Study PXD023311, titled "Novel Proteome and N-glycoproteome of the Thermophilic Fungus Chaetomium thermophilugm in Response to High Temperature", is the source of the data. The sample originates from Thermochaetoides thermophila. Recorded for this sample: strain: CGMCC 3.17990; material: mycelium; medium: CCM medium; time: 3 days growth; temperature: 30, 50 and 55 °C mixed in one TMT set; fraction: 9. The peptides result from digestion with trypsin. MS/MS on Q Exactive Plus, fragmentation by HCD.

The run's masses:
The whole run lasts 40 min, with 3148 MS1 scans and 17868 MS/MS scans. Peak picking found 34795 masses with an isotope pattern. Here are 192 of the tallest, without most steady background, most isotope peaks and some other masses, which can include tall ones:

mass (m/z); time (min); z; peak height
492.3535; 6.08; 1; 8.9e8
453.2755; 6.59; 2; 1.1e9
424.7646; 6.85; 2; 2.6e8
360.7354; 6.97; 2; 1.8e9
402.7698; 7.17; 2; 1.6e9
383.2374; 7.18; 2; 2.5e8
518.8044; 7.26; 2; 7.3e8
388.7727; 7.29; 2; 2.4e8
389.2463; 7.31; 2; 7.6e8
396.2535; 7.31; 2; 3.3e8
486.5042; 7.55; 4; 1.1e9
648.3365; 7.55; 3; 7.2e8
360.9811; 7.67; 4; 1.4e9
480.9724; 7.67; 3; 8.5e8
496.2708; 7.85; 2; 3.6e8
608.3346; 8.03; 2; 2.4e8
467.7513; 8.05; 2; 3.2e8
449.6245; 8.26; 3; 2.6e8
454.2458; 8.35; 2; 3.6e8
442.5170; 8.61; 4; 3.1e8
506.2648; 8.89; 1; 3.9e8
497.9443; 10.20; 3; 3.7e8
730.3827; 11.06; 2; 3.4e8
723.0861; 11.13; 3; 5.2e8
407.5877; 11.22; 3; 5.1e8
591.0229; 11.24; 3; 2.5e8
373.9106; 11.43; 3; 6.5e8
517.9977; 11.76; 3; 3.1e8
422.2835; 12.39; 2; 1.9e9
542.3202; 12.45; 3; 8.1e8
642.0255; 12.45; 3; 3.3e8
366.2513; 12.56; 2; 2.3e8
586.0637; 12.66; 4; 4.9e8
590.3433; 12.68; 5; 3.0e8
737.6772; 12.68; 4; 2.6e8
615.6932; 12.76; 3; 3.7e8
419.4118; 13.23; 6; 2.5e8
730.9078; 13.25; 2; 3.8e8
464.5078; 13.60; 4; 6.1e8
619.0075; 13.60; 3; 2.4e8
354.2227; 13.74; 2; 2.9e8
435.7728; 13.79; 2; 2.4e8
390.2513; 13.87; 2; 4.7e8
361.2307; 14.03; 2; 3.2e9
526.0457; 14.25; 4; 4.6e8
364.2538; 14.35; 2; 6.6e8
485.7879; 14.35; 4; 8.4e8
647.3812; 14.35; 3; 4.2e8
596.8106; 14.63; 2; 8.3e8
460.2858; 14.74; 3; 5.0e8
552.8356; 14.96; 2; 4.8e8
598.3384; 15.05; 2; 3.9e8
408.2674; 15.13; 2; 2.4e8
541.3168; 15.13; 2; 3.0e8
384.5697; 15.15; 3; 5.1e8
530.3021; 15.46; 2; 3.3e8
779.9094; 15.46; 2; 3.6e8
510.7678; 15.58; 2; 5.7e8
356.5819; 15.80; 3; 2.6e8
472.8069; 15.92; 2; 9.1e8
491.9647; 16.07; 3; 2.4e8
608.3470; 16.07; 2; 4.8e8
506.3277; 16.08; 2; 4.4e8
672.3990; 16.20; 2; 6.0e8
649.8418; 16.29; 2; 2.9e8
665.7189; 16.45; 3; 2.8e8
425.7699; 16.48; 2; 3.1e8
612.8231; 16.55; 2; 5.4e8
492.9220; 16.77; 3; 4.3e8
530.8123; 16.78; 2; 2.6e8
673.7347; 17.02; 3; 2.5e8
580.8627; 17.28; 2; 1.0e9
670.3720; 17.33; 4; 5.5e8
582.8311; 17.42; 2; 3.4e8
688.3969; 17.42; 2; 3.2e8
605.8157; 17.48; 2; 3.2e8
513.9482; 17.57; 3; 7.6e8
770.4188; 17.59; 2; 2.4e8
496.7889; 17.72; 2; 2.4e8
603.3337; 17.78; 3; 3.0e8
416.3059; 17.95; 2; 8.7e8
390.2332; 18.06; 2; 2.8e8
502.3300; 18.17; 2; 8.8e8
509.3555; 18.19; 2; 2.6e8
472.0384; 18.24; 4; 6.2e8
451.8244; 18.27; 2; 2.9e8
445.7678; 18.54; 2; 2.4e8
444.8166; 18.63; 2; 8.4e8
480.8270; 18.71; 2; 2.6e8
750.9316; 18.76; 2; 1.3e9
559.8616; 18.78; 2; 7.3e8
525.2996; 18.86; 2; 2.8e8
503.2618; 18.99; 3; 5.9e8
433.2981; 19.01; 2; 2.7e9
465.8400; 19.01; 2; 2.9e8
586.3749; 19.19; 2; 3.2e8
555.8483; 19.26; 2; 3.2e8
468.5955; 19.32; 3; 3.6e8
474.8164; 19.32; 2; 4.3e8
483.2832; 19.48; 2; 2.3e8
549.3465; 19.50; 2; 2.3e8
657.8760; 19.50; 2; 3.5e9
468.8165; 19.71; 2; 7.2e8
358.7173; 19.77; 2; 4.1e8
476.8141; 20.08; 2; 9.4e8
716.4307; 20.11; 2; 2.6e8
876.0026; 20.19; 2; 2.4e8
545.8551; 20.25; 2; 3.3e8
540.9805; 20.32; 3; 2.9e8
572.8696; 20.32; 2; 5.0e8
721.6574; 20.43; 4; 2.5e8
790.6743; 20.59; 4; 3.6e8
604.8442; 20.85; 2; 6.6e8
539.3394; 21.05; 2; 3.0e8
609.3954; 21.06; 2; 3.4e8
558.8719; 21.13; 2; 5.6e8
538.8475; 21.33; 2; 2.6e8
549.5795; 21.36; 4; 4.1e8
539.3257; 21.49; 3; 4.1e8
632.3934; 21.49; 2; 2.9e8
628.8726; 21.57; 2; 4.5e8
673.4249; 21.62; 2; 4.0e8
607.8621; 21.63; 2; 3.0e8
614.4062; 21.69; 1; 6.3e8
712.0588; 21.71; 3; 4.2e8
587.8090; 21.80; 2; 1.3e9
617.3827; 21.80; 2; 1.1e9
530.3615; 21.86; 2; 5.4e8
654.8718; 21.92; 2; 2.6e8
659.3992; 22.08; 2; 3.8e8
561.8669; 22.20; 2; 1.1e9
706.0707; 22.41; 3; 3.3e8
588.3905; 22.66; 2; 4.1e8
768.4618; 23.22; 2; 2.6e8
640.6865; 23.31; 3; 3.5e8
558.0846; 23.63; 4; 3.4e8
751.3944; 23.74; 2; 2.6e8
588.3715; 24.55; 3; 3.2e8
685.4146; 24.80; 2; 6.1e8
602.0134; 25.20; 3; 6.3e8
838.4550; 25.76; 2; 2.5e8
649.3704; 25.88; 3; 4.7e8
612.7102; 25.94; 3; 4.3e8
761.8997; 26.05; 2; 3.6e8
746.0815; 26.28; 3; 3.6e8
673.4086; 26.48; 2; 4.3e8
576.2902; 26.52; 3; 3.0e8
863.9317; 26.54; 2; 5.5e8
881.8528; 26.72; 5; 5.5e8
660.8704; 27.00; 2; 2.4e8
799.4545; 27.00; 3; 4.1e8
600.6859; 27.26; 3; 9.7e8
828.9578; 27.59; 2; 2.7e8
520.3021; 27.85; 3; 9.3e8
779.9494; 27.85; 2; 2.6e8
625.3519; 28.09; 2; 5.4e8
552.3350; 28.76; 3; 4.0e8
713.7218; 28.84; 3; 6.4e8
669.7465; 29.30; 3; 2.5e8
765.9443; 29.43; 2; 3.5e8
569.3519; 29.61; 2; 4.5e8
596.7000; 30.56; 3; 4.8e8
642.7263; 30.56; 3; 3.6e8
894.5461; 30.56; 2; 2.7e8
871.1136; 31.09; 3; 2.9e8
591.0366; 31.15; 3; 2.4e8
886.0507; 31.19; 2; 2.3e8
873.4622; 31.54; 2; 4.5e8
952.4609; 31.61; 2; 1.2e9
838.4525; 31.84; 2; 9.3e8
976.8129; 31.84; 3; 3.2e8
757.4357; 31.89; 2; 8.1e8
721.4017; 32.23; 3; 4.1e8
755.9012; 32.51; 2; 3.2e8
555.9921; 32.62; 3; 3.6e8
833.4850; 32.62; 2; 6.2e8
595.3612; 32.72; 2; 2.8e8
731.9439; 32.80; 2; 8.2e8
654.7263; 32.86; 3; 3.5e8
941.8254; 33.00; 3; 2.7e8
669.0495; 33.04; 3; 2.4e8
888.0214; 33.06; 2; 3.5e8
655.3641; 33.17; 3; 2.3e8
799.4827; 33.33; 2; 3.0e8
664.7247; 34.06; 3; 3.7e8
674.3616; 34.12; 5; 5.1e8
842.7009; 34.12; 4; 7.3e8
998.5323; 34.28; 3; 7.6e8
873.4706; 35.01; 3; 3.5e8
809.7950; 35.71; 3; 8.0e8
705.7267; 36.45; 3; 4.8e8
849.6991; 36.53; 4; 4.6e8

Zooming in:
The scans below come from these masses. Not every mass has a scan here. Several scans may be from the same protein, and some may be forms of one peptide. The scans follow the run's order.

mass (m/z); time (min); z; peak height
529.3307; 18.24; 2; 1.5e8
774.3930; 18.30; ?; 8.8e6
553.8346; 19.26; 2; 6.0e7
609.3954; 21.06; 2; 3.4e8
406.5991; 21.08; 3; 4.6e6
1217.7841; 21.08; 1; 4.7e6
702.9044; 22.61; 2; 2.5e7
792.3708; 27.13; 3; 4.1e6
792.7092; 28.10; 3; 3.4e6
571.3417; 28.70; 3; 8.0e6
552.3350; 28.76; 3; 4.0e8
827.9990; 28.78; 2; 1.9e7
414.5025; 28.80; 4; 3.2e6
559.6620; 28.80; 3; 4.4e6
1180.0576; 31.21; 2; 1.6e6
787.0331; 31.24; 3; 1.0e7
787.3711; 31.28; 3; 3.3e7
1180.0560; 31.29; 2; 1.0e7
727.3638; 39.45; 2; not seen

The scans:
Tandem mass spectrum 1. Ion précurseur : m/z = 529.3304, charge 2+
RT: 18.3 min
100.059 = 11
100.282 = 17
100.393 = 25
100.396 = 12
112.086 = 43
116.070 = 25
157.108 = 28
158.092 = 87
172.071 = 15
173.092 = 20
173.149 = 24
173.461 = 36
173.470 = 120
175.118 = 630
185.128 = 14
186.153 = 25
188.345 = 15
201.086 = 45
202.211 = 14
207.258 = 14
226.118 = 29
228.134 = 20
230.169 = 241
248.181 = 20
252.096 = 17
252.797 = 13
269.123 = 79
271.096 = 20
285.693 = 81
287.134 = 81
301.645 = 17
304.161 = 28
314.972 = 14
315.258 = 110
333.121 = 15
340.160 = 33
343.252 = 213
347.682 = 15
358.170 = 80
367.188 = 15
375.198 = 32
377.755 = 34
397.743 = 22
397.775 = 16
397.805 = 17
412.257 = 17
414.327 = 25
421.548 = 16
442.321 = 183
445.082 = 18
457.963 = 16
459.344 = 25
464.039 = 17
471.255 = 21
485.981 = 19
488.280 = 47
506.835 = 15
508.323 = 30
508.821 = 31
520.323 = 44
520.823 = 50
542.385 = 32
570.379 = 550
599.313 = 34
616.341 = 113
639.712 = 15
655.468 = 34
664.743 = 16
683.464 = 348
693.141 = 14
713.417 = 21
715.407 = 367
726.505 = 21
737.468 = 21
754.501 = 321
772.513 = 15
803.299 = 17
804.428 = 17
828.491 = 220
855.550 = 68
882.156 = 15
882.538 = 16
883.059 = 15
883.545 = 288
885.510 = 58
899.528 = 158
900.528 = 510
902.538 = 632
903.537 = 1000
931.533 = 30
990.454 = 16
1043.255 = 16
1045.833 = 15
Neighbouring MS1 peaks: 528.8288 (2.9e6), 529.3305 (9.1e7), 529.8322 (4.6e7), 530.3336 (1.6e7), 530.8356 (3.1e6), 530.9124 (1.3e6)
Top hit: [+229.1629]-LVQIAER (confidence 0.99)
Fragment ions: 175.118 = y1, 304.161 = y2, 375.198 = y3, 488.280 = y4, 616.341 = y5, 715.407 = y6, 343.252 = b1, 442.321 = b2, 570.379 = b3, 683.464 = b4, 754.501 = b5, 883.545 = b6, 157.108 = y1-H2O, 158.092 = y1-NH3, 287.134 = y2-NH3, 358.170 = y3-NH3, 471.255 = y4-NH3, 599.313 = y5-NH3, 737.468 = b5-NH3, 315.258 = a1, 414.327 = a2, 542.385 = a3, 655.468 = a4, 726.505 = a5, 855.550 = a6, 520.323 = parent-H2O²⁺, 173.092 = int(AE-CO), 185.128 = int(IA), 201.086 = int(AE), 228.134 = int(VQ), 412.257 = int(VQIA), 112.086 = imm. R-NH3, 230.169 = whole tag, 520.823 = parent-H2O²⁺ 13C

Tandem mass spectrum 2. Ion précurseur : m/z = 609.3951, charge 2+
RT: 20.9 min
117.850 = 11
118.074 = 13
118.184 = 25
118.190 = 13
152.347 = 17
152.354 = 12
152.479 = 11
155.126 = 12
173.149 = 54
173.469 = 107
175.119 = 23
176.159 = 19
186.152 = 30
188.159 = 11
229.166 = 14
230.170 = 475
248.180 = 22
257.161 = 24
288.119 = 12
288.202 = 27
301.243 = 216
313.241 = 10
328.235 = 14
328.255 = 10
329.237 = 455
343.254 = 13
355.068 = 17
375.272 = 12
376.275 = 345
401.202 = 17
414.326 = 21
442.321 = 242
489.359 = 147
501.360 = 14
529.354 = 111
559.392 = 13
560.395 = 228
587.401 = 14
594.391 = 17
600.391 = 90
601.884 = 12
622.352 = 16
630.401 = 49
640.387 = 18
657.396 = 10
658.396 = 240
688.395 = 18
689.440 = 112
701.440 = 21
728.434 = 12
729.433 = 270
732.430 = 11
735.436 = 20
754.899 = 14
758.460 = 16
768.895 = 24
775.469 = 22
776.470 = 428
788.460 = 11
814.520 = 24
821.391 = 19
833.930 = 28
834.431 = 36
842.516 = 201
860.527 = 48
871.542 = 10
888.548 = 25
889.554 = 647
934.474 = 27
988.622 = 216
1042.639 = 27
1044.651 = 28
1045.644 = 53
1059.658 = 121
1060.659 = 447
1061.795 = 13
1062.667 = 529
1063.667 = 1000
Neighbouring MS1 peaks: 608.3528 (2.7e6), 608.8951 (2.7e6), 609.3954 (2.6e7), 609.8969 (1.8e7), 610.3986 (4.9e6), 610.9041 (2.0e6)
Top hit: [+229.1629]-VLSEAIK[+229.1629] (confidence 0.99)
Fragment ions: 376.275 = y1, 489.359 = y2, 560.395 = y3, 689.440 = y4, 776.470 = y5, 889.554 = y6, 329.237 = b1, 442.321 = b2, 529.354 = b3, 658.396 = b4, 729.433 = b5, 842.516 = b6, 758.460 = y5-H2O, 871.542 = y6-H2O, 640.387 = b4-H2O, 301.243 = a1, 414.326 = a2, 501.360 = a3, 630.401 = a4, 701.440 = a5, 814.520 = a6, 600.391 = parent-H2O²⁺, 288.119 = int(SEA), 401.202 = int(LSEA), 230.170 = whole tag

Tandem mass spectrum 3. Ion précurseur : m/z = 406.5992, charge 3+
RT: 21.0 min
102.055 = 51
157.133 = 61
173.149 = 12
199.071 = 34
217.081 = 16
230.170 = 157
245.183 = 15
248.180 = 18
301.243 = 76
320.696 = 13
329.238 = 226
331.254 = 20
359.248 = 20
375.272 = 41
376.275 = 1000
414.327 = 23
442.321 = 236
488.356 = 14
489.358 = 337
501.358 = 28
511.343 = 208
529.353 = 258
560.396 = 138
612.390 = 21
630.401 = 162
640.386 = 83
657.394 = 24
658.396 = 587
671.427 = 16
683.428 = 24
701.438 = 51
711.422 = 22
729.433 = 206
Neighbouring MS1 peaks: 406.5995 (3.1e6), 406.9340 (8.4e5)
Same neutral mass as scan 2, in a different charge state and at about the same time. The peaks in common include scan 2's b1, b2, b3, b4, b5, y1, y2 and y3.
Top hit: [+229.1629]-VLSEAIK[+229.1629] (confidence 0.99)
Fragment ions: 376.275 = y1, 489.358 = y2, 245.183 = y2²⁺, 560.396 = y3, 329.238 = b1, 442.321 = b2, 529.353 = b3, 658.396 = b4, 729.433 = b5, 359.248 = y1-NH3, 671.427 = y4-H2O, 511.343 = b3-H2O, 640.386 = b4-H2O, 711.422 = b5-H2O, 301.243 = a1, 414.327 = a2, 501.358 = a3, 630.401 = a4, 701.438 = a5, 199.071 = int(SE-H2O), 217.081 = int(SE), 102.055 = imm. E, 230.170 = whole tag

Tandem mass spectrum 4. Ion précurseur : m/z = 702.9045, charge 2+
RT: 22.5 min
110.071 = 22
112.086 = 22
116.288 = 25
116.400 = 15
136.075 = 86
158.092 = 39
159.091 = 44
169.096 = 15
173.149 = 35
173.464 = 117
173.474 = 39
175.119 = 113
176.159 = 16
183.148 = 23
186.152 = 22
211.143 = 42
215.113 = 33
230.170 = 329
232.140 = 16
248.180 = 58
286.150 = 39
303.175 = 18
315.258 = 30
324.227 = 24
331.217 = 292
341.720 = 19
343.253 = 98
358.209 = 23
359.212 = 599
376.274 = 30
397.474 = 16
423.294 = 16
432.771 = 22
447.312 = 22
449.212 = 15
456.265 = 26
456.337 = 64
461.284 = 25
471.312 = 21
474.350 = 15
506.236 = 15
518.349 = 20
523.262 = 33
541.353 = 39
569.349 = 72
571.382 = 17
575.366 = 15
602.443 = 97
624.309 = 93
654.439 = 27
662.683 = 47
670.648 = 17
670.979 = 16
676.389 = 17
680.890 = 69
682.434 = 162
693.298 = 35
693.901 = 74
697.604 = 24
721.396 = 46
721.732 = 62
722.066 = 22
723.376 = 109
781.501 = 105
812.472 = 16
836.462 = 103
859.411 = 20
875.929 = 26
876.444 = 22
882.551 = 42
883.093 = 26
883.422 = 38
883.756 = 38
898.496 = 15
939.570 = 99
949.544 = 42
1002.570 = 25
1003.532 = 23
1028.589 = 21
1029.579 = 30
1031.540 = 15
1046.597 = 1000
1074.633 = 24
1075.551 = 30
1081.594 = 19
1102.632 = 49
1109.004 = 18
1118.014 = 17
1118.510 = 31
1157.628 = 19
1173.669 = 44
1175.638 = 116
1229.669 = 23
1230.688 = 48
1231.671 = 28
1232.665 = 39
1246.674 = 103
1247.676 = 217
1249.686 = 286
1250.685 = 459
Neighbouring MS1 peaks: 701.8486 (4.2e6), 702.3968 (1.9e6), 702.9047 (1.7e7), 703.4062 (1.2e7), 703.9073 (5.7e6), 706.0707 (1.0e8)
Top hit: [+229.1629]-EPLLVTGYAGR (confidence 0.99)
Fragment ions: 175.119 = y1, 232.140 = y2, 303.175 = y3, 523.262 = y5, 624.309 = y6, 723.376 = y7, 836.462 = y8, 949.544 = y9, 1046.597 = y10, 359.212 = b1, 456.265 = b2, 569.349 = b3, 682.434 = b4, 781.501 = b5, 882.551 = b6, 939.570 = b7, 1102.632 = b8, 1173.669 = b9, 1230.688 = b10, 158.092 = y1-NH3, 215.113 = y2-NH3, 286.150 = y3-NH3, 449.212 = y4-NH3, 506.236 = y5-NH3, 1028.589 = y10-H2O, 1029.579 = y10-NH3, 331.217 = a1, 541.353 = a3, 654.439 = a4, 1074.633 = a8, 693.901 = parent-H2O²⁺, 183.148 = int(PL-CO), 211.143 = int(PL), 324.227 = int(PLL), 423.294 = int(PLLV), 112.086 = imm. R-NH3, 136.075 = imm. Y, 230.170 = whole tag

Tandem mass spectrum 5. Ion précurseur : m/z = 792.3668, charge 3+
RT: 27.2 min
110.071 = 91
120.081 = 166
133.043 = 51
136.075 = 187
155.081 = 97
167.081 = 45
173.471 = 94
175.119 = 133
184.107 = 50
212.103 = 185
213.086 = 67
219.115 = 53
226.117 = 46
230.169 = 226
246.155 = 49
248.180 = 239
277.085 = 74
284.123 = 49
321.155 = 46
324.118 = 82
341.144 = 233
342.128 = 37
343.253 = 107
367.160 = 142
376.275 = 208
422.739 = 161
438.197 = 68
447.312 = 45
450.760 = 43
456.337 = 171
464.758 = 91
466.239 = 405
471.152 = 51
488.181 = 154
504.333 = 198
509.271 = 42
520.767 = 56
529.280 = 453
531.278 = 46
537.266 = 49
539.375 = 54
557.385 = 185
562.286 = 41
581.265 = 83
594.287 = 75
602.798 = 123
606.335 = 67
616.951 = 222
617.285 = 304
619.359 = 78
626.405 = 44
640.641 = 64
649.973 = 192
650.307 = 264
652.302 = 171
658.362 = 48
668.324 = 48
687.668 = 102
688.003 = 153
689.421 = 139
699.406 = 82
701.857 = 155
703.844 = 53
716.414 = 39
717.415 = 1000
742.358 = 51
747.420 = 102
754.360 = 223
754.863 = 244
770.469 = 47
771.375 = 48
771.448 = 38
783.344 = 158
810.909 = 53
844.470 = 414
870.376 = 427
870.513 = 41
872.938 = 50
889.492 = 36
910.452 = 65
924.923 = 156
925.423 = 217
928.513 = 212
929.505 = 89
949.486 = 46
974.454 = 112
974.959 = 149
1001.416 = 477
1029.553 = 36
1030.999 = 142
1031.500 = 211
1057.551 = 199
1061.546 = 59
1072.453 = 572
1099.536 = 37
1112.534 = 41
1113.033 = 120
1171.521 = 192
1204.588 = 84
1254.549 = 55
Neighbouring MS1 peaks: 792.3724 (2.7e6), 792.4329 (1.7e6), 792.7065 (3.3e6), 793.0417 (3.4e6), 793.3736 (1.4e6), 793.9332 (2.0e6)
Top hit: [+229.1629]-IITC[+57.0215]PNEM[+15.9949]VAMSMADGYAR (confidence 0.90)
Fragment ions: 175.119 = y1, 246.155 = y2, 466.239 = y4, 581.265 = y5, 652.302 = y6, 783.344 = y7, 870.376 = y8, 1001.416 = y9, 1072.453 = y10, 1171.521 = y11, 343.253 = b1, 456.337 = b2, 557.385 = b3, 717.415 = b4, 928.513 = b6, 1057.551 = b7, 1204.588 = b8, 539.375 = b3-H2O, 699.406 = b4-H2O, 689.421 = a4, 1029.553 = a7, 341.144 = int(PNE), 488.181 = int(PNEM[+15.9949]), 133.043 = imm. C(cam), 136.075 = imm. Y, 230.169 = whole tag

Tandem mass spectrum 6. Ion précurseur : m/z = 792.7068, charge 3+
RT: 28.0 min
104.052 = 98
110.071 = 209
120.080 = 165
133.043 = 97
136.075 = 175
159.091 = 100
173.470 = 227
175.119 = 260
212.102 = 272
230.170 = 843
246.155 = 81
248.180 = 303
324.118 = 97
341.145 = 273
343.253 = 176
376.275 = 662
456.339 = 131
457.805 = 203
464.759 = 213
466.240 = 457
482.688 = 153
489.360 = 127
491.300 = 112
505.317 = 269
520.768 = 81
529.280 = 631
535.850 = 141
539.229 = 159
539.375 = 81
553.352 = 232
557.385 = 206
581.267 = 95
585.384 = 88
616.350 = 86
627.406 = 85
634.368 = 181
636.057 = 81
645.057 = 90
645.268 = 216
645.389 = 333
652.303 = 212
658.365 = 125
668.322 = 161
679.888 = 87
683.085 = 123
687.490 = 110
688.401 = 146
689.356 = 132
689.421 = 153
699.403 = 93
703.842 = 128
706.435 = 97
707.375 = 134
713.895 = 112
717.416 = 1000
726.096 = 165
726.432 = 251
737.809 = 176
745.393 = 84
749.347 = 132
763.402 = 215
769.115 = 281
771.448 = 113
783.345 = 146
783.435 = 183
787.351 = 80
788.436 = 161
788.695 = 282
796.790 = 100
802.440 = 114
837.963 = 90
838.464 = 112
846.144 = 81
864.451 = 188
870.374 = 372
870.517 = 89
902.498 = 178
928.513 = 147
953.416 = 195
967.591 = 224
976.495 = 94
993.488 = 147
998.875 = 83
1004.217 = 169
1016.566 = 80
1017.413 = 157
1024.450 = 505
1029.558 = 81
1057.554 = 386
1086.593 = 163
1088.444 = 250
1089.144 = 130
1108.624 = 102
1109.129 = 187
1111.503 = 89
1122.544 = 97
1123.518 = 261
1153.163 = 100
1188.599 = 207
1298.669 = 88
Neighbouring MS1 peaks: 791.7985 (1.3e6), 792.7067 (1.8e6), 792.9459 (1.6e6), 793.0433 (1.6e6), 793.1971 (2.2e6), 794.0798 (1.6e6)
Top hit: [+229.1629]-IITC[+57.0215]PNEMVAM[+15.9949]SMADGYAR via the M+1 peak (confidence 0.99)
Fragment ions: 175.119 = y1, 246.155 = y2, 466.240 = y4, 581.267 = y5, 652.303 = y6, 783.345 = y7, 870.374 = y8, 1017.413 = y9, 1088.444 = y10, 343.253 = b1, 456.339 = b2, 557.385 = b3, 717.416 = b4, 928.513 = b6, 1057.554 = b7, 1188.599 = b8, 953.416 = y9-CH4SO, 1024.450 = y10-CH4SO, 1123.518 = y11-CH4SO, 539.375 = b3-H2O, 699.403 = b4-H2O, 689.421 = a4, 1029.558 = a7, 341.145 = int(PNE), 104.052 = imm. M, 133.043 = imm. C(cam), 136.075 = imm. Y, 230.170 = whole tag

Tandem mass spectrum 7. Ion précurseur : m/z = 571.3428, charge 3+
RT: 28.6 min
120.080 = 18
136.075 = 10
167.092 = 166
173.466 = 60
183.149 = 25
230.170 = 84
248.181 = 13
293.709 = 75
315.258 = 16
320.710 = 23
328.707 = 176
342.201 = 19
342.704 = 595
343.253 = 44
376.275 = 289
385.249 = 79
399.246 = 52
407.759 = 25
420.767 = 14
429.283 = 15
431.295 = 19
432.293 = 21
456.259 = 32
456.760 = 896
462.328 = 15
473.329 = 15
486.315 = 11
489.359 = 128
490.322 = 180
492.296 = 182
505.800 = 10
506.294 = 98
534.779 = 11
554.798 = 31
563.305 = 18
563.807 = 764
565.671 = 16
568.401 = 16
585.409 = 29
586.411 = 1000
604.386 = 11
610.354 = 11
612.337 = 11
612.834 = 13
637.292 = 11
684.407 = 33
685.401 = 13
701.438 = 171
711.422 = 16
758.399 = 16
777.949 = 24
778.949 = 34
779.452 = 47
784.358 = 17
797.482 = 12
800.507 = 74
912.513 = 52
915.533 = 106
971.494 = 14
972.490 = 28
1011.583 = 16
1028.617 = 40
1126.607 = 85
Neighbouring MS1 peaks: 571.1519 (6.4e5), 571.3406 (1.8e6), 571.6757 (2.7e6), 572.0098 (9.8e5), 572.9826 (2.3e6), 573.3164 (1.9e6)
Top hit: [+229.1629]-IFH[+57.0215]IDVDPLK[+229.1629] (confidence 0.90)
Fragment ions: 376.275 = y1, 489.359 = y2, 586.411 = y3, 293.709 = y3²⁺, 701.438 = y4, 800.507 = y5, 915.533 = y6, 1028.617 = y7, 343.253 = b1, 490.322 = b2, 684.407 = b3, 342.704 = b3²⁺, 797.482 = b4, 399.246 = b4²⁺, 912.513 = b5, 456.760 = b5²⁺, 1011.583 = b6, 506.294 = b6²⁺, 1126.607 = b7, 563.807 = b7²⁺, 612.337 = b8²⁺, 568.401 = y3-H2O, 554.798 = b7-H2O²⁺, 315.258 = a1, 462.328 = a2, 565.671 = parent-NH3³⁺, 120.080 = imm. F, 230.170 = whole tag, 612.834 = b8²⁺ 13C

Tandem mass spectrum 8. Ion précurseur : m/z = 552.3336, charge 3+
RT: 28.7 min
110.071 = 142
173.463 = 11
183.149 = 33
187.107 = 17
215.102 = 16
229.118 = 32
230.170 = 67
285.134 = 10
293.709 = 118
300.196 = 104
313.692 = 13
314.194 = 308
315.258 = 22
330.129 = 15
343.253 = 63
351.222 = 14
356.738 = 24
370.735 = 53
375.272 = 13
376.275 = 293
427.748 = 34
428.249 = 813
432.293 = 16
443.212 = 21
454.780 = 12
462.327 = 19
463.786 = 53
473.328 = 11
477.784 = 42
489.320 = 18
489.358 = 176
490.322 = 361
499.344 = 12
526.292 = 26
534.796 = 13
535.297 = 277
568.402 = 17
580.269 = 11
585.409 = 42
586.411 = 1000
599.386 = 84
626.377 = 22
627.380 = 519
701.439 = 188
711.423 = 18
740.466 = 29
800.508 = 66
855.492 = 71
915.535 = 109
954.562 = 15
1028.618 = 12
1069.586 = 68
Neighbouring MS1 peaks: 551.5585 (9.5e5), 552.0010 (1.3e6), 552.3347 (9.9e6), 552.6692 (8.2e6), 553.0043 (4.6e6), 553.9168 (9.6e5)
Against scan 7, this peptide measures about 57.03 Da lighter. Recurring here: scan 7's y1, y2, y3, y3²⁺, y4, y5, y6 and y7. Shifted by that mass, divided by the ion's charge: scan 7's b3 to 627.380, b3²⁺ to 314.194, b4 to 740.466, b4²⁺ to 370.735, b5 to 855.492.
Top hit: [+229.1629]-IFHIDVDPLK[+229.1629] (confidence 0.99)
Fragment ions: 376.275 = y1, 489.358 = y2, 586.411 = y3, 293.709 = y3²⁺, 701.439 = y4, 351.222 = y4²⁺, 800.508 = y5, 915.535 = y6, 1028.618 = y7, 343.253 = b1, 490.322 = b2, 627.380 = b3, 314.194 = b3²⁺, 740.466 = b4, 370.735 = b4²⁺, 855.492 = b5, 428.249 = b5²⁺, 954.562 = b6, 477.784 = b6²⁺, 1069.586 = b7, 535.297 = b7²⁺, 568.402 = y3-H2O, 526.292 = b7-H2O²⁺, 315.258 = a1, 462.327 = a2, 599.386 = a3, 187.107 = int(DV-CO), 215.102 = int(DV), 229.118 = int(ID), 285.134 = int(FH), 330.129 = int(DVD), 443.212 = int(IDVD), 110.071 = imm. H, 230.170 = whole tag

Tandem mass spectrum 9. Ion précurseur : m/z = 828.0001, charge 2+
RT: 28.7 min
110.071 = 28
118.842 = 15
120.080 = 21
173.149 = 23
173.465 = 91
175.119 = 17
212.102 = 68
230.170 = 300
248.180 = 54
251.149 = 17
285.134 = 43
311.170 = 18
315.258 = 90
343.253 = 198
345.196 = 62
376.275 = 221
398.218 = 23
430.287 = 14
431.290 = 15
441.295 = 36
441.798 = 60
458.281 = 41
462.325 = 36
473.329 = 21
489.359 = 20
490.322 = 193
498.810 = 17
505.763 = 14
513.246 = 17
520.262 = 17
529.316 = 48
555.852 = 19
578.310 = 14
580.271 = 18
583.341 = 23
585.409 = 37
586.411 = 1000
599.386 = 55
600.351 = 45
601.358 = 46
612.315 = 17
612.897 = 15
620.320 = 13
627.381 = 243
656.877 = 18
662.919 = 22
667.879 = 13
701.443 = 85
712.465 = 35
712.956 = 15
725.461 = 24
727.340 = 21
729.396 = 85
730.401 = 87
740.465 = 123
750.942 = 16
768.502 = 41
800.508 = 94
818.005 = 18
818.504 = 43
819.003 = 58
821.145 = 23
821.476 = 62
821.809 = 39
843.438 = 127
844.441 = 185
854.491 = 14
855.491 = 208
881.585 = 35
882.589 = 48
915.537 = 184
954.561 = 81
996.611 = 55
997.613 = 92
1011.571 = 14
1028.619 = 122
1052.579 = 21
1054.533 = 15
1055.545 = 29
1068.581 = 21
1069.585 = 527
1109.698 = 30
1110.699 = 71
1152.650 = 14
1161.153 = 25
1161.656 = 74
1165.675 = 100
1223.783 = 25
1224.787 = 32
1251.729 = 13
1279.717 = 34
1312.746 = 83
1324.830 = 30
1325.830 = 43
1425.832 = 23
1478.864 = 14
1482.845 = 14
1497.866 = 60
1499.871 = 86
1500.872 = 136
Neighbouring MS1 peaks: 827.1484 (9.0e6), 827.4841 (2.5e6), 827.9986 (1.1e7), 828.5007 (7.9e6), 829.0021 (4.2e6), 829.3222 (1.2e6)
The same neutral mass as scan 8, in a different charge state and at about the same time. Shared peaks include that scan's b7, y1, y2, y3, y4, y5, y6 and y7.
Top hit: [+229.1629]-IFHIDVDPLK[+229.1629] (confidence 0.99)
Fragment ions: 376.275 = y1, 489.359 = y2, 586.411 = y3, 701.443 = y4, 800.508 = y5, 915.537 = y6, 1028.619 = y7, 1165.675 = y8, 583.341 = y8²⁺, 1312.746 = y9, 656.877 = y9²⁺, 343.253 = b1, 490.322 = b2, 627.381 = b3, 740.465 = b4, 855.491 = b5, 954.561 = b6, 1069.585 = b7, 1279.717 = b9, 315.258 = a1, 462.325 = a2, 599.386 = a3, 712.465 = a4, 1251.729 = a9, 251.149 = int(HI), 285.134 = int(FH), 398.218 = int(FHI), 513.246 = int(FHID), 110.071 = imm. H, 120.080 = imm. F, 230.170 = whole tag

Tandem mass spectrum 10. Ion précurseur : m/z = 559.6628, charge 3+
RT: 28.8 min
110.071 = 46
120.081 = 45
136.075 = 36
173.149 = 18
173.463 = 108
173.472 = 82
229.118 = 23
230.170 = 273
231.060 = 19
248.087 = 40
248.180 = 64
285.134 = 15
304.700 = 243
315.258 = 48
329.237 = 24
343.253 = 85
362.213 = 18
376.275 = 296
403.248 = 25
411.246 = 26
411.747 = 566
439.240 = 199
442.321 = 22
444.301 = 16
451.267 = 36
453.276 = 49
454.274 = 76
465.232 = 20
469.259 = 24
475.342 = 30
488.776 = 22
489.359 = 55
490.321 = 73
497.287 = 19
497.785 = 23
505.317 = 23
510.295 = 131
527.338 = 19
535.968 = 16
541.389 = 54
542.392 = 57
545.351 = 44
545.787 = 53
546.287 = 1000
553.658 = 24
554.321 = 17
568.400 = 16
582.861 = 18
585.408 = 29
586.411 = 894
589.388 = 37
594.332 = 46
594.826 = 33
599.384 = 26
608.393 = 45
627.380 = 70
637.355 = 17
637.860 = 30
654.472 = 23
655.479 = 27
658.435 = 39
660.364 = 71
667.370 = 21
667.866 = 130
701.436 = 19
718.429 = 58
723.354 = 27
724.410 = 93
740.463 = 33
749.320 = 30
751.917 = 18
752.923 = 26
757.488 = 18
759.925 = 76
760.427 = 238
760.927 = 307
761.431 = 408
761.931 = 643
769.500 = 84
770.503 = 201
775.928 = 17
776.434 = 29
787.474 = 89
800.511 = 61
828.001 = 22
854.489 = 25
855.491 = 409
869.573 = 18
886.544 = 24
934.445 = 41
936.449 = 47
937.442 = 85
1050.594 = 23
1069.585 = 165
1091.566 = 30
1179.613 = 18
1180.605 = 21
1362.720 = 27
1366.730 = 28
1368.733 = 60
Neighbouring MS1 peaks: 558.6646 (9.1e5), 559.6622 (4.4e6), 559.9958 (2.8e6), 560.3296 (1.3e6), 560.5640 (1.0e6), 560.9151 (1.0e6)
Relative to scan 9, the neutral mass is about 21.98 Da heavier. Recurring here: scan 9's b1, b2, b3, b4, b5, y1, y2 and y3. Moved by the same mass, divided by the ion's charge: that scan's b7 to 1091.566, y7 to 1050.594, y8²⁺ to 594.332, y9²⁺ to 667.866.
Top hit: [+229.1629]-IFHIDVDPLK[+229.1629] and a sodium ion in place of a proton (+21.982 Da), position not fixed by the fragments (confidence 0.90)
Fragment ions: 376.275 = y1, 489.359 = y2, 586.411 = y3, 362.213 = y4²⁺, 411.747 = y5²⁺, 469.259 = y6²⁺, 1050.594 = y7, 594.332 = y8²⁺, 667.866 = y9²⁺, 343.253 = b1, 490.321 = b2, 627.380 = b3, 740.463 = b4, 855.491 = b5, 1091.566 = b7, 546.287 = b7²⁺, 568.400 = y3-H2O, 315.258 = a1, 599.384 = a3, 553.658 = parent-H2O³⁺, 229.118 = int(ID), 285.134 = int(FH), 110.071 = imm. H, 120.081 = imm. F, 230.170 = whole tag

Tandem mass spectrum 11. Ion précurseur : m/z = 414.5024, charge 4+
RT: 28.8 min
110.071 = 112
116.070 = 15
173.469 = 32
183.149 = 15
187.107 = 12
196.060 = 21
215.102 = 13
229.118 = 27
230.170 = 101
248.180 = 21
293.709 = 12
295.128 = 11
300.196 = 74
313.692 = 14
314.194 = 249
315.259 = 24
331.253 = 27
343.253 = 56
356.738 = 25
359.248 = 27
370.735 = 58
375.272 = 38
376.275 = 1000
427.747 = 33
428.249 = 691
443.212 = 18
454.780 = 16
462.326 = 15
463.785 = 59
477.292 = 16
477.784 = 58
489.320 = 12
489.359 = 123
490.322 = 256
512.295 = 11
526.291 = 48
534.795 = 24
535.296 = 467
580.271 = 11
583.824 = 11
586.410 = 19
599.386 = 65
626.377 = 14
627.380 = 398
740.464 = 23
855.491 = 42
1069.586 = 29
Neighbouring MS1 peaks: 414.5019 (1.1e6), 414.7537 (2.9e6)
Same neutral mass as scan 8, in a different charge state and at about the same time. Recurring here: scan 8's b5²⁺, b6²⁺, b7, b7²⁺, y1, y2, y3 and y3²⁺.
Top hit: [+229.1629]-IFHIDVDPLK[+229.1629] (confidence 0.99)
Fragment ions: 376.275 = y1, 489.359 = y2, 586.410 = y3, 293.709 = y3²⁺, 343.253 = b1, 490.322 = b2, 627.380 = b3, 314.194 = b3²⁺, 740.464 = b4, 370.735 = b4²⁺, 855.491 = b5, 428.249 = b5²⁺, 477.784 = b6²⁺, 1069.586 = b7, 535.296 = b7²⁺, 583.824 = b8²⁺, 359.248 = y1-NH3, 526.291 = b7-H2O²⁺, 315.259 = a1, 462.326 = a2, 599.386 = a3, 187.107 = int(DV-CO), 215.102 = int(DV), 229.118 = int(ID), 443.212 = int(IDVD), 110.071 = imm. H, 230.170 = whole tag

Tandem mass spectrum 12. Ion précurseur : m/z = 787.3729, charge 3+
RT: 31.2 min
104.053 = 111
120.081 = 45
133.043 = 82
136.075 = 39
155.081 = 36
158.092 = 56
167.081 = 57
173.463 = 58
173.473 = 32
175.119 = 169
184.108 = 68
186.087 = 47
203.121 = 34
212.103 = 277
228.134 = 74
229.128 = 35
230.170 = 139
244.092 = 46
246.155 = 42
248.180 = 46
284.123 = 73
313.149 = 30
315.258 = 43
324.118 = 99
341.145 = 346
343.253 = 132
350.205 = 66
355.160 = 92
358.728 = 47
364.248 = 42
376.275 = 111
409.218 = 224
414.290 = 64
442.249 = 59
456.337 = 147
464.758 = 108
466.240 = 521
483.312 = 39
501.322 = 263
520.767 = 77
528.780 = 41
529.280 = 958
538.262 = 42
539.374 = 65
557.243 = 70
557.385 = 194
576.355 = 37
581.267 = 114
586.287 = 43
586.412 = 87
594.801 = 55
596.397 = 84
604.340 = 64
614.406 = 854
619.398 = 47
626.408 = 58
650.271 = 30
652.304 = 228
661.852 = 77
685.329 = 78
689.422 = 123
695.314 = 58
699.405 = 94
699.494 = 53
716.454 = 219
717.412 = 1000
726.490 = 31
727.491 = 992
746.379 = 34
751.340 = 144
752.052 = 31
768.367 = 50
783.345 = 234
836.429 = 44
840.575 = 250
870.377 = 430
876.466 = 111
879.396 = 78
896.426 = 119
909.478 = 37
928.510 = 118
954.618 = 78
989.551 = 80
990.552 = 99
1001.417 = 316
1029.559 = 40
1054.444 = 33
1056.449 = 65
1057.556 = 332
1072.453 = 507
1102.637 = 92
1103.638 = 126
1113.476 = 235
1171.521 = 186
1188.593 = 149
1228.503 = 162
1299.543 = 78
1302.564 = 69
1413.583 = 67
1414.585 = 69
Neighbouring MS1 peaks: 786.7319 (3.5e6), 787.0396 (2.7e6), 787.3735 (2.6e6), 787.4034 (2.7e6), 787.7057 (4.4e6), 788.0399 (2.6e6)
Top hit: [+229.1629]-IITC[+57.0215]PNEMVAMSMADGYAR via the M+1 peak (confidence 0.99)
Fragment ions: 175.119 = y1, 246.155 = y2, 409.218 = y3, 466.240 = y4, 581.267 = y5, 652.304 = y6, 783.345 = y7, 870.377 = y8, 1001.417 = y9, 1072.453 = y10, 1171.521 = y11, 1302.564 = y12, 343.253 = b1, 456.337 = b2, 557.385 = b3, 717.412 = b4, 928.510 = b6, 1057.556 = b7, 1188.593 = b8, 158.092 = y1-NH3, 229.128 = y2-NH3, 1054.444 = y10-H2O, 1413.583 = y13-H2O, 1414.585 = y13-NH3, 539.374 = b3-H2O, 699.405 = b4-H2O, 315.258 = a1, 689.422 = a4, 1029.559 = a7, 244.092 = int(ADG), 341.145 = int(PNE), 104.053 = imm. M, 133.043 = imm. C(cam), 136.075 = imm. Y, 230.170 = whole tag

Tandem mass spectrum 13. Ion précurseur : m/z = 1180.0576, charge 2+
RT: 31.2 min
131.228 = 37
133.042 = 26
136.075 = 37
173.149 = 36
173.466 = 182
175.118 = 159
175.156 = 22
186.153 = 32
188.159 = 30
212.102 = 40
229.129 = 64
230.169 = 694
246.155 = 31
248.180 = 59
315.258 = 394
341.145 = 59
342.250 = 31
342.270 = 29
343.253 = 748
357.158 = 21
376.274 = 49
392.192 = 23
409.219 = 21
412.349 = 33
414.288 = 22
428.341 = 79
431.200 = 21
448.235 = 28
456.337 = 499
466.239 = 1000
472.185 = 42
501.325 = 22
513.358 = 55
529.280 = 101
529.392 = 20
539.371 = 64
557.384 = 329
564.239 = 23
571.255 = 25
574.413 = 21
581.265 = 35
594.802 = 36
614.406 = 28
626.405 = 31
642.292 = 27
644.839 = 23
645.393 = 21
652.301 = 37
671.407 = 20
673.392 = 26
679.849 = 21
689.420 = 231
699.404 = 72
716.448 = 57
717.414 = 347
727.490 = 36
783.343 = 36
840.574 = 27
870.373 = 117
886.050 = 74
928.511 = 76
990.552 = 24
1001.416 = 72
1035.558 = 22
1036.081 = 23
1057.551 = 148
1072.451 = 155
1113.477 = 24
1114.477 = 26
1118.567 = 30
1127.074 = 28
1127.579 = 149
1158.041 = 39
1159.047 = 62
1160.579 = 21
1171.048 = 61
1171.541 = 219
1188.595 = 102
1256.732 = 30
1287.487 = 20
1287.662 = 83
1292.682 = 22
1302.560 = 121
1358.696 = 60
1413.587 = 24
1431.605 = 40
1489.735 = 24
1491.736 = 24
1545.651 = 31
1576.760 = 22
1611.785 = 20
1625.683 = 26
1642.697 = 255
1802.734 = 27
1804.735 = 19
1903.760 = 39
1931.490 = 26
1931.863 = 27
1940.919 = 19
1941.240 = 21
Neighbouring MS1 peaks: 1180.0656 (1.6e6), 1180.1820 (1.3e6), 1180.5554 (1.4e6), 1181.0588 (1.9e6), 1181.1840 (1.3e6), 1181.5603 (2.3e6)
Compared with scan 5, this peptide measures about 15.98 Da lighter. Shared peaks include scan 5's y2, y4, y5, y6, y7, y8, y9 and y10. Shifted by that mass: that scan's b8 to 1188.595.
Top hit: [+229.1629]-IITC[+57.0215]PNEMVAMSMADGYAR (confidence 0.99)
Fragment ions: 175.118 = y1, 246.155 = y2, 409.219 = y3, 466.239 = y4, 581.265 = y5, 652.301 = y6, 783.343 = y7, 870.373 = y8, 1001.416 = y9, 1072.451 = y10, 1302.560 = y12, 1431.605 = y13, 1545.651 = y14, 1642.697 = y15, 1802.734 = y16, 1903.760 = y17, 343.253 = b1, 456.337 = b2, 557.384 = b3, 717.414 = b4, 928.511 = b6, 1057.551 = b7, 1188.595 = b8, 1287.662 = b9, 1358.696 = b10, 1489.735 = b11, 1576.760 = b12, 229.129 = y2-NH3, 392.192 = y3-NH3, 564.239 = y5-NH3, 1413.587 = y13-H2O, 1625.683 = y15-NH3, 539.371 = b3-H2O, 699.404 = b4-H2O, 315.258 = a1, 428.341 = a2, 529.392 = a3, 689.420 = a4, 1171.048 = parent-H2O²⁺, 212.102 = int(PN), 341.145 = int(PNE), 472.185 = int(PNEM), 571.255 = int(PNEMV), 642.292 = int(PNEMVA), 133.042 = imm. C(cam), 136.075 = imm. Y, 230.169 = whole tag

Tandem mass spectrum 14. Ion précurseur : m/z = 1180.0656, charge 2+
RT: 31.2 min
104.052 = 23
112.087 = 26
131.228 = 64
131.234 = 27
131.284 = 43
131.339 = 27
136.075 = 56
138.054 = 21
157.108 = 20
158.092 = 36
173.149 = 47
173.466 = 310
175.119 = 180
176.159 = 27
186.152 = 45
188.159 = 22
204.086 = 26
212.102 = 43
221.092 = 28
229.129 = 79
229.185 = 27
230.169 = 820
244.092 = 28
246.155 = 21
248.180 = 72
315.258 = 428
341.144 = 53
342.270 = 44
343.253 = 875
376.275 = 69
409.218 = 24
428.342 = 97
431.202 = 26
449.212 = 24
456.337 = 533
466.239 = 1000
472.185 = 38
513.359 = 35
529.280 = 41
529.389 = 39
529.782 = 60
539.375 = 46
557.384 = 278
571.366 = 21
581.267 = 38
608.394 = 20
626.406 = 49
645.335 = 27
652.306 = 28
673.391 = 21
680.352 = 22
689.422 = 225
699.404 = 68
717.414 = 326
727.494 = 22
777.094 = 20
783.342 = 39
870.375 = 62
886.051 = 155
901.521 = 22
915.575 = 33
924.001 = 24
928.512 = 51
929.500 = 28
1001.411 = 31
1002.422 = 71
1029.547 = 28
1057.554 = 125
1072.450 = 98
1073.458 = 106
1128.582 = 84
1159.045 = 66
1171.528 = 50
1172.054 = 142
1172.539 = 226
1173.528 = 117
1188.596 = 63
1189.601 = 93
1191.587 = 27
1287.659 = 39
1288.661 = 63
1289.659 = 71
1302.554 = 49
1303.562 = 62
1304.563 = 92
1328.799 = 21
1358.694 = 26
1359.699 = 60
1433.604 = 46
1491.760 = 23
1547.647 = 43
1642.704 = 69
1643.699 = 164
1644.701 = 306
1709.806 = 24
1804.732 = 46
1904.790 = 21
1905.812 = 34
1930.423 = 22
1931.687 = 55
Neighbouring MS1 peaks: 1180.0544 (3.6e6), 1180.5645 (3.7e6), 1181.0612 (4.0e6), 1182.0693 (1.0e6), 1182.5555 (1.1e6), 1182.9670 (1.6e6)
Same precursor as scan 13 and at about the same time. The peaks in common include that scan's y5, y6, y7, y8, y9, y10, y12 and y15.
Top hit: [+229.1629]-IITC[+57.0215]PNEMVAMSMADGYAR (confidence 0.90)
Fragment ions: 175.119 = y1, 246.155 = y2, 409.218 = y3, 466.239 = y4, 581.267 = y5, 652.306 = y6, 783.342 = y7, 870.375 = y8, 1001.411 = y9, 1072.450 = y10, 1171.528 = y11, 1302.554 = y12, 1642.704 = y15, 343.253 = b1, 456.337 = b2, 557.384 = b3, 717.414 = b4, 928.512 = b6, 1057.554 = b7, 1188.596 = b8, 1287.659 = b9, 1358.694 = b10, 157.108 = y1-H2O, 158.092 = y1-NH3, 229.129 = y2-NH3, 449.212 = y4-NH3, 539.375 = b3-H2O, 699.404 = b4-H2O, 315.258 = a1, 428.342 = a2, 529.389 = a3, 689.422 = a4, 212.102 = int(PN), 221.092 = int(GY), 244.092 = int(NE), 341.144 = int(PNE), 472.185 = int(PNEM), 104.052 = imm. M, 112.087 = imm. R-NH3, 136.075 = imm. Y, 230.169 = whole tag, 1073.458 = y10 13C, 1303.562 = y12 13C, 1304.563 = y12 13C2

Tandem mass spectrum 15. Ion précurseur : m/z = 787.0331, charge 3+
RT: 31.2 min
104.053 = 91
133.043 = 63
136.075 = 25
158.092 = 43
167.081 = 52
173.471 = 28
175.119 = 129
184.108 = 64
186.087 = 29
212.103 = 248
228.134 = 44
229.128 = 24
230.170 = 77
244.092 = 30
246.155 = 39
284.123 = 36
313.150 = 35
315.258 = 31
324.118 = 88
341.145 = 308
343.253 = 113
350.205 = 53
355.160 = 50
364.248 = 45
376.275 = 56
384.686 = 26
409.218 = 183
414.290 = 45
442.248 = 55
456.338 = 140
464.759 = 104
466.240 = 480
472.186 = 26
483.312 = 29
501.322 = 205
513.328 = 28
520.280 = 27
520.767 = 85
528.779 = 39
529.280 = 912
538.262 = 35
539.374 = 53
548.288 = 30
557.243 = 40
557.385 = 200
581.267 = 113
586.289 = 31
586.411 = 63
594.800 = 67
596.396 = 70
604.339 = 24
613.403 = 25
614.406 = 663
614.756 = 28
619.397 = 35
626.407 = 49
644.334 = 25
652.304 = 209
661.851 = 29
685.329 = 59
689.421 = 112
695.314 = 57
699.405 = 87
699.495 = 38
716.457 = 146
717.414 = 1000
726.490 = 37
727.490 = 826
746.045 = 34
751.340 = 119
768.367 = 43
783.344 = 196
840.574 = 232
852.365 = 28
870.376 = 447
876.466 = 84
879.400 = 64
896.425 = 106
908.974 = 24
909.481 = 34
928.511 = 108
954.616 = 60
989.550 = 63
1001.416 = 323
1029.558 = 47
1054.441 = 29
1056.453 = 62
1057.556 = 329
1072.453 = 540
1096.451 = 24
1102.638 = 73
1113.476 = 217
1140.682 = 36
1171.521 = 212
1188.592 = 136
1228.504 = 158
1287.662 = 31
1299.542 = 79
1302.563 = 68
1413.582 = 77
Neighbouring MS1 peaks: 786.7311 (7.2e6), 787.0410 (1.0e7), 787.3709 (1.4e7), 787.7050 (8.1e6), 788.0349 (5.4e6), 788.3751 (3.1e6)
Same neutral mass as scan 13, in a different charge state and at about the same time. Recurring here: scan 13's y4, y5, y6, y7, y8, y9, y10 and y12.
Top hit: [+229.1629]-IITC[+57.0215]PNEMVAMSMADGYAR (confidence 0.90)
Fragment ions: 175.119 = y1, 246.155 = y2, 409.218 = y3, 466.240 = y4, 581.267 = y5, 652.304 = y6, 783.344 = y7, 870.376 = y8, 1001.416 = y9, 1072.453 = y10, 1171.521 = y11, 1302.563 = y12, 343.253 = b1, 456.338 = b2, 557.385 = b3, 717.414 = b4, 928.511 = b6, 1057.556 = b7, 1188.592 = b8, 1287.662 = b9, 158.092 = y1-NH3, 229.128 = y2-NH3, 852.365 = y8-H2O, 1054.441 = y10-H2O, 1413.582 = y13-H2O, 539.374 = b3-H2O, 699.405 = b4-H2O, 315.258 = a1, 689.421 = a4, 1029.558 = a7, 184.108 = int(PN-CO), 212.103 = int(PN), 244.092 = int(NE), 341.145 = int(PNE), 472.186 = int(PNEM), 104.053 = imm. M, 133.043 = imm. C(cam), 136.075 = imm. Y, 230.170 = whole tag

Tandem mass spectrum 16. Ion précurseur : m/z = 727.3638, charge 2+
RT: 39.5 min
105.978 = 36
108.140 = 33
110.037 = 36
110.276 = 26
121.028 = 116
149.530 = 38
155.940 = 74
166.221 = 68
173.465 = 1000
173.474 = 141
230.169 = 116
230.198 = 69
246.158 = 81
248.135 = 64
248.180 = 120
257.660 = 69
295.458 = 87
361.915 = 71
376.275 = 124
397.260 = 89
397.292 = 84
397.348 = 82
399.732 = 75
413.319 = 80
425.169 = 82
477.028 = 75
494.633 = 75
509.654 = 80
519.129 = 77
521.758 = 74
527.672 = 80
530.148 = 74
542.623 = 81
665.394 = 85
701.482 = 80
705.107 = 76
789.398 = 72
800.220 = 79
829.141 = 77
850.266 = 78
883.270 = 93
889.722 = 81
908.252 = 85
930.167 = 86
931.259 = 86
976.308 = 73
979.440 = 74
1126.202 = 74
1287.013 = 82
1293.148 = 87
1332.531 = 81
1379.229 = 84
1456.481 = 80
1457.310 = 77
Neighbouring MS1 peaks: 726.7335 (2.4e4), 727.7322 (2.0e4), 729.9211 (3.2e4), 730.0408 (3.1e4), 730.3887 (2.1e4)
Top hit: none found

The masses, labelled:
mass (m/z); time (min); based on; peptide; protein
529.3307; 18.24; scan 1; [+229.1629]-LVQIAER; Putative thiamin pyrophosphate binding protein (G0S3I7)
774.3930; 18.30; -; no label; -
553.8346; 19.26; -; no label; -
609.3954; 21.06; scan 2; [+229.1629]-VLSEAIK[+229.1629]; Putative thiamin pyrophosphate binding protein (G0S3I7)
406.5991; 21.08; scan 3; [+229.1629]-VLSEAIK[+229.1629]; Putative thiamin pyrophosphate binding protein (G0S3I7)
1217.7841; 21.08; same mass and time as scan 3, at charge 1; [+229.1629]-VLSEAIK[+229.1629]; Putative thiamin pyrophosphate binding protein (G0S3I7)
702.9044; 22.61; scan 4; [+229.1629]-EPLLVTGYAGR; Putative thiamin pyrophosphate binding protein (G0S3I7)
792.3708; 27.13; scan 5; [+229.1629]-IITC[+57.0215]PNEM[+15.9949]VAMSMADGYAR; Putative thiamin pyrophosphate binding protein (G0S3I7)
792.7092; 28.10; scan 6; [+229.1629]-IITC[+57.0215]PNEMVAM[+15.9949]SMADGYAR via the M+1 peak; Putative thiamin pyrophosphate binding protein (G0S3I7)
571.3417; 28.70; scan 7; [+229.1629]-IFH[+57.0215]IDVDPLK[+229.1629]; Putative thiamin pyrophosphate binding protein (G0S3I7)
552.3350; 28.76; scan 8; [+229.1629]-IFHIDVDPLK[+229.1629]; Putative thiamin pyrophosphate binding protein (G0S3I7)
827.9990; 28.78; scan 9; [+229.1629]-IFHIDVDPLK[+229.1629]; Putative thiamin pyrophosphate binding protein (G0S3I7)
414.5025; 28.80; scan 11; [+229.1629]-IFHIDVDPLK[+229.1629]; Putative thiamin pyrophosphate binding protein (G0S3I7)
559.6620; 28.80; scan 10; [+229.1629]-IFHIDVDPLK[+229.1629] + a sodium ion in place of a proton (+21.982 Da) (site open); Putative thiamin pyrophosphate binding protein (G0S3I7)
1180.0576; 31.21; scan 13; [+229.1629]-IITC[+57.0215]PNEMVAMSMADGYAR; Putative thiamin pyrophosphate binding protein (G0S3I7)
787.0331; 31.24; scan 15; [+229.1629]-IITC[+57.0215]PNEMVAMSMADGYAR; Putative thiamin pyrophosphate binding protein (G0S3I7)
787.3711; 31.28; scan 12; [+229.1629]-IITC[+57.0215]PNEMVAMSMADGYAR via the M+1 peak; Putative thiamin pyrophosphate binding protein (G0S3I7)
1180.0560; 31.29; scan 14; [+229.1629]-IITC[+57.0215]PNEMVAMSMADGYAR; Putative thiamin pyrophosphate binding protein (G0S3I7)
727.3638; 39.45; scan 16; no label; -

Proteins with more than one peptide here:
- Scans 1, 2, 3, 4, 5, 6, 7, 8, 9, 10, 11, 12, 13, 14 and 15: 5 peptides of Putative thiamin pyrophosphate binding protein (CTHT_0021400, G0S3I7, Chaetomium thermophilum). These scans cover residues 159-177, 329-339, 415-424, 483-489 and 675-681 of its 699 residues.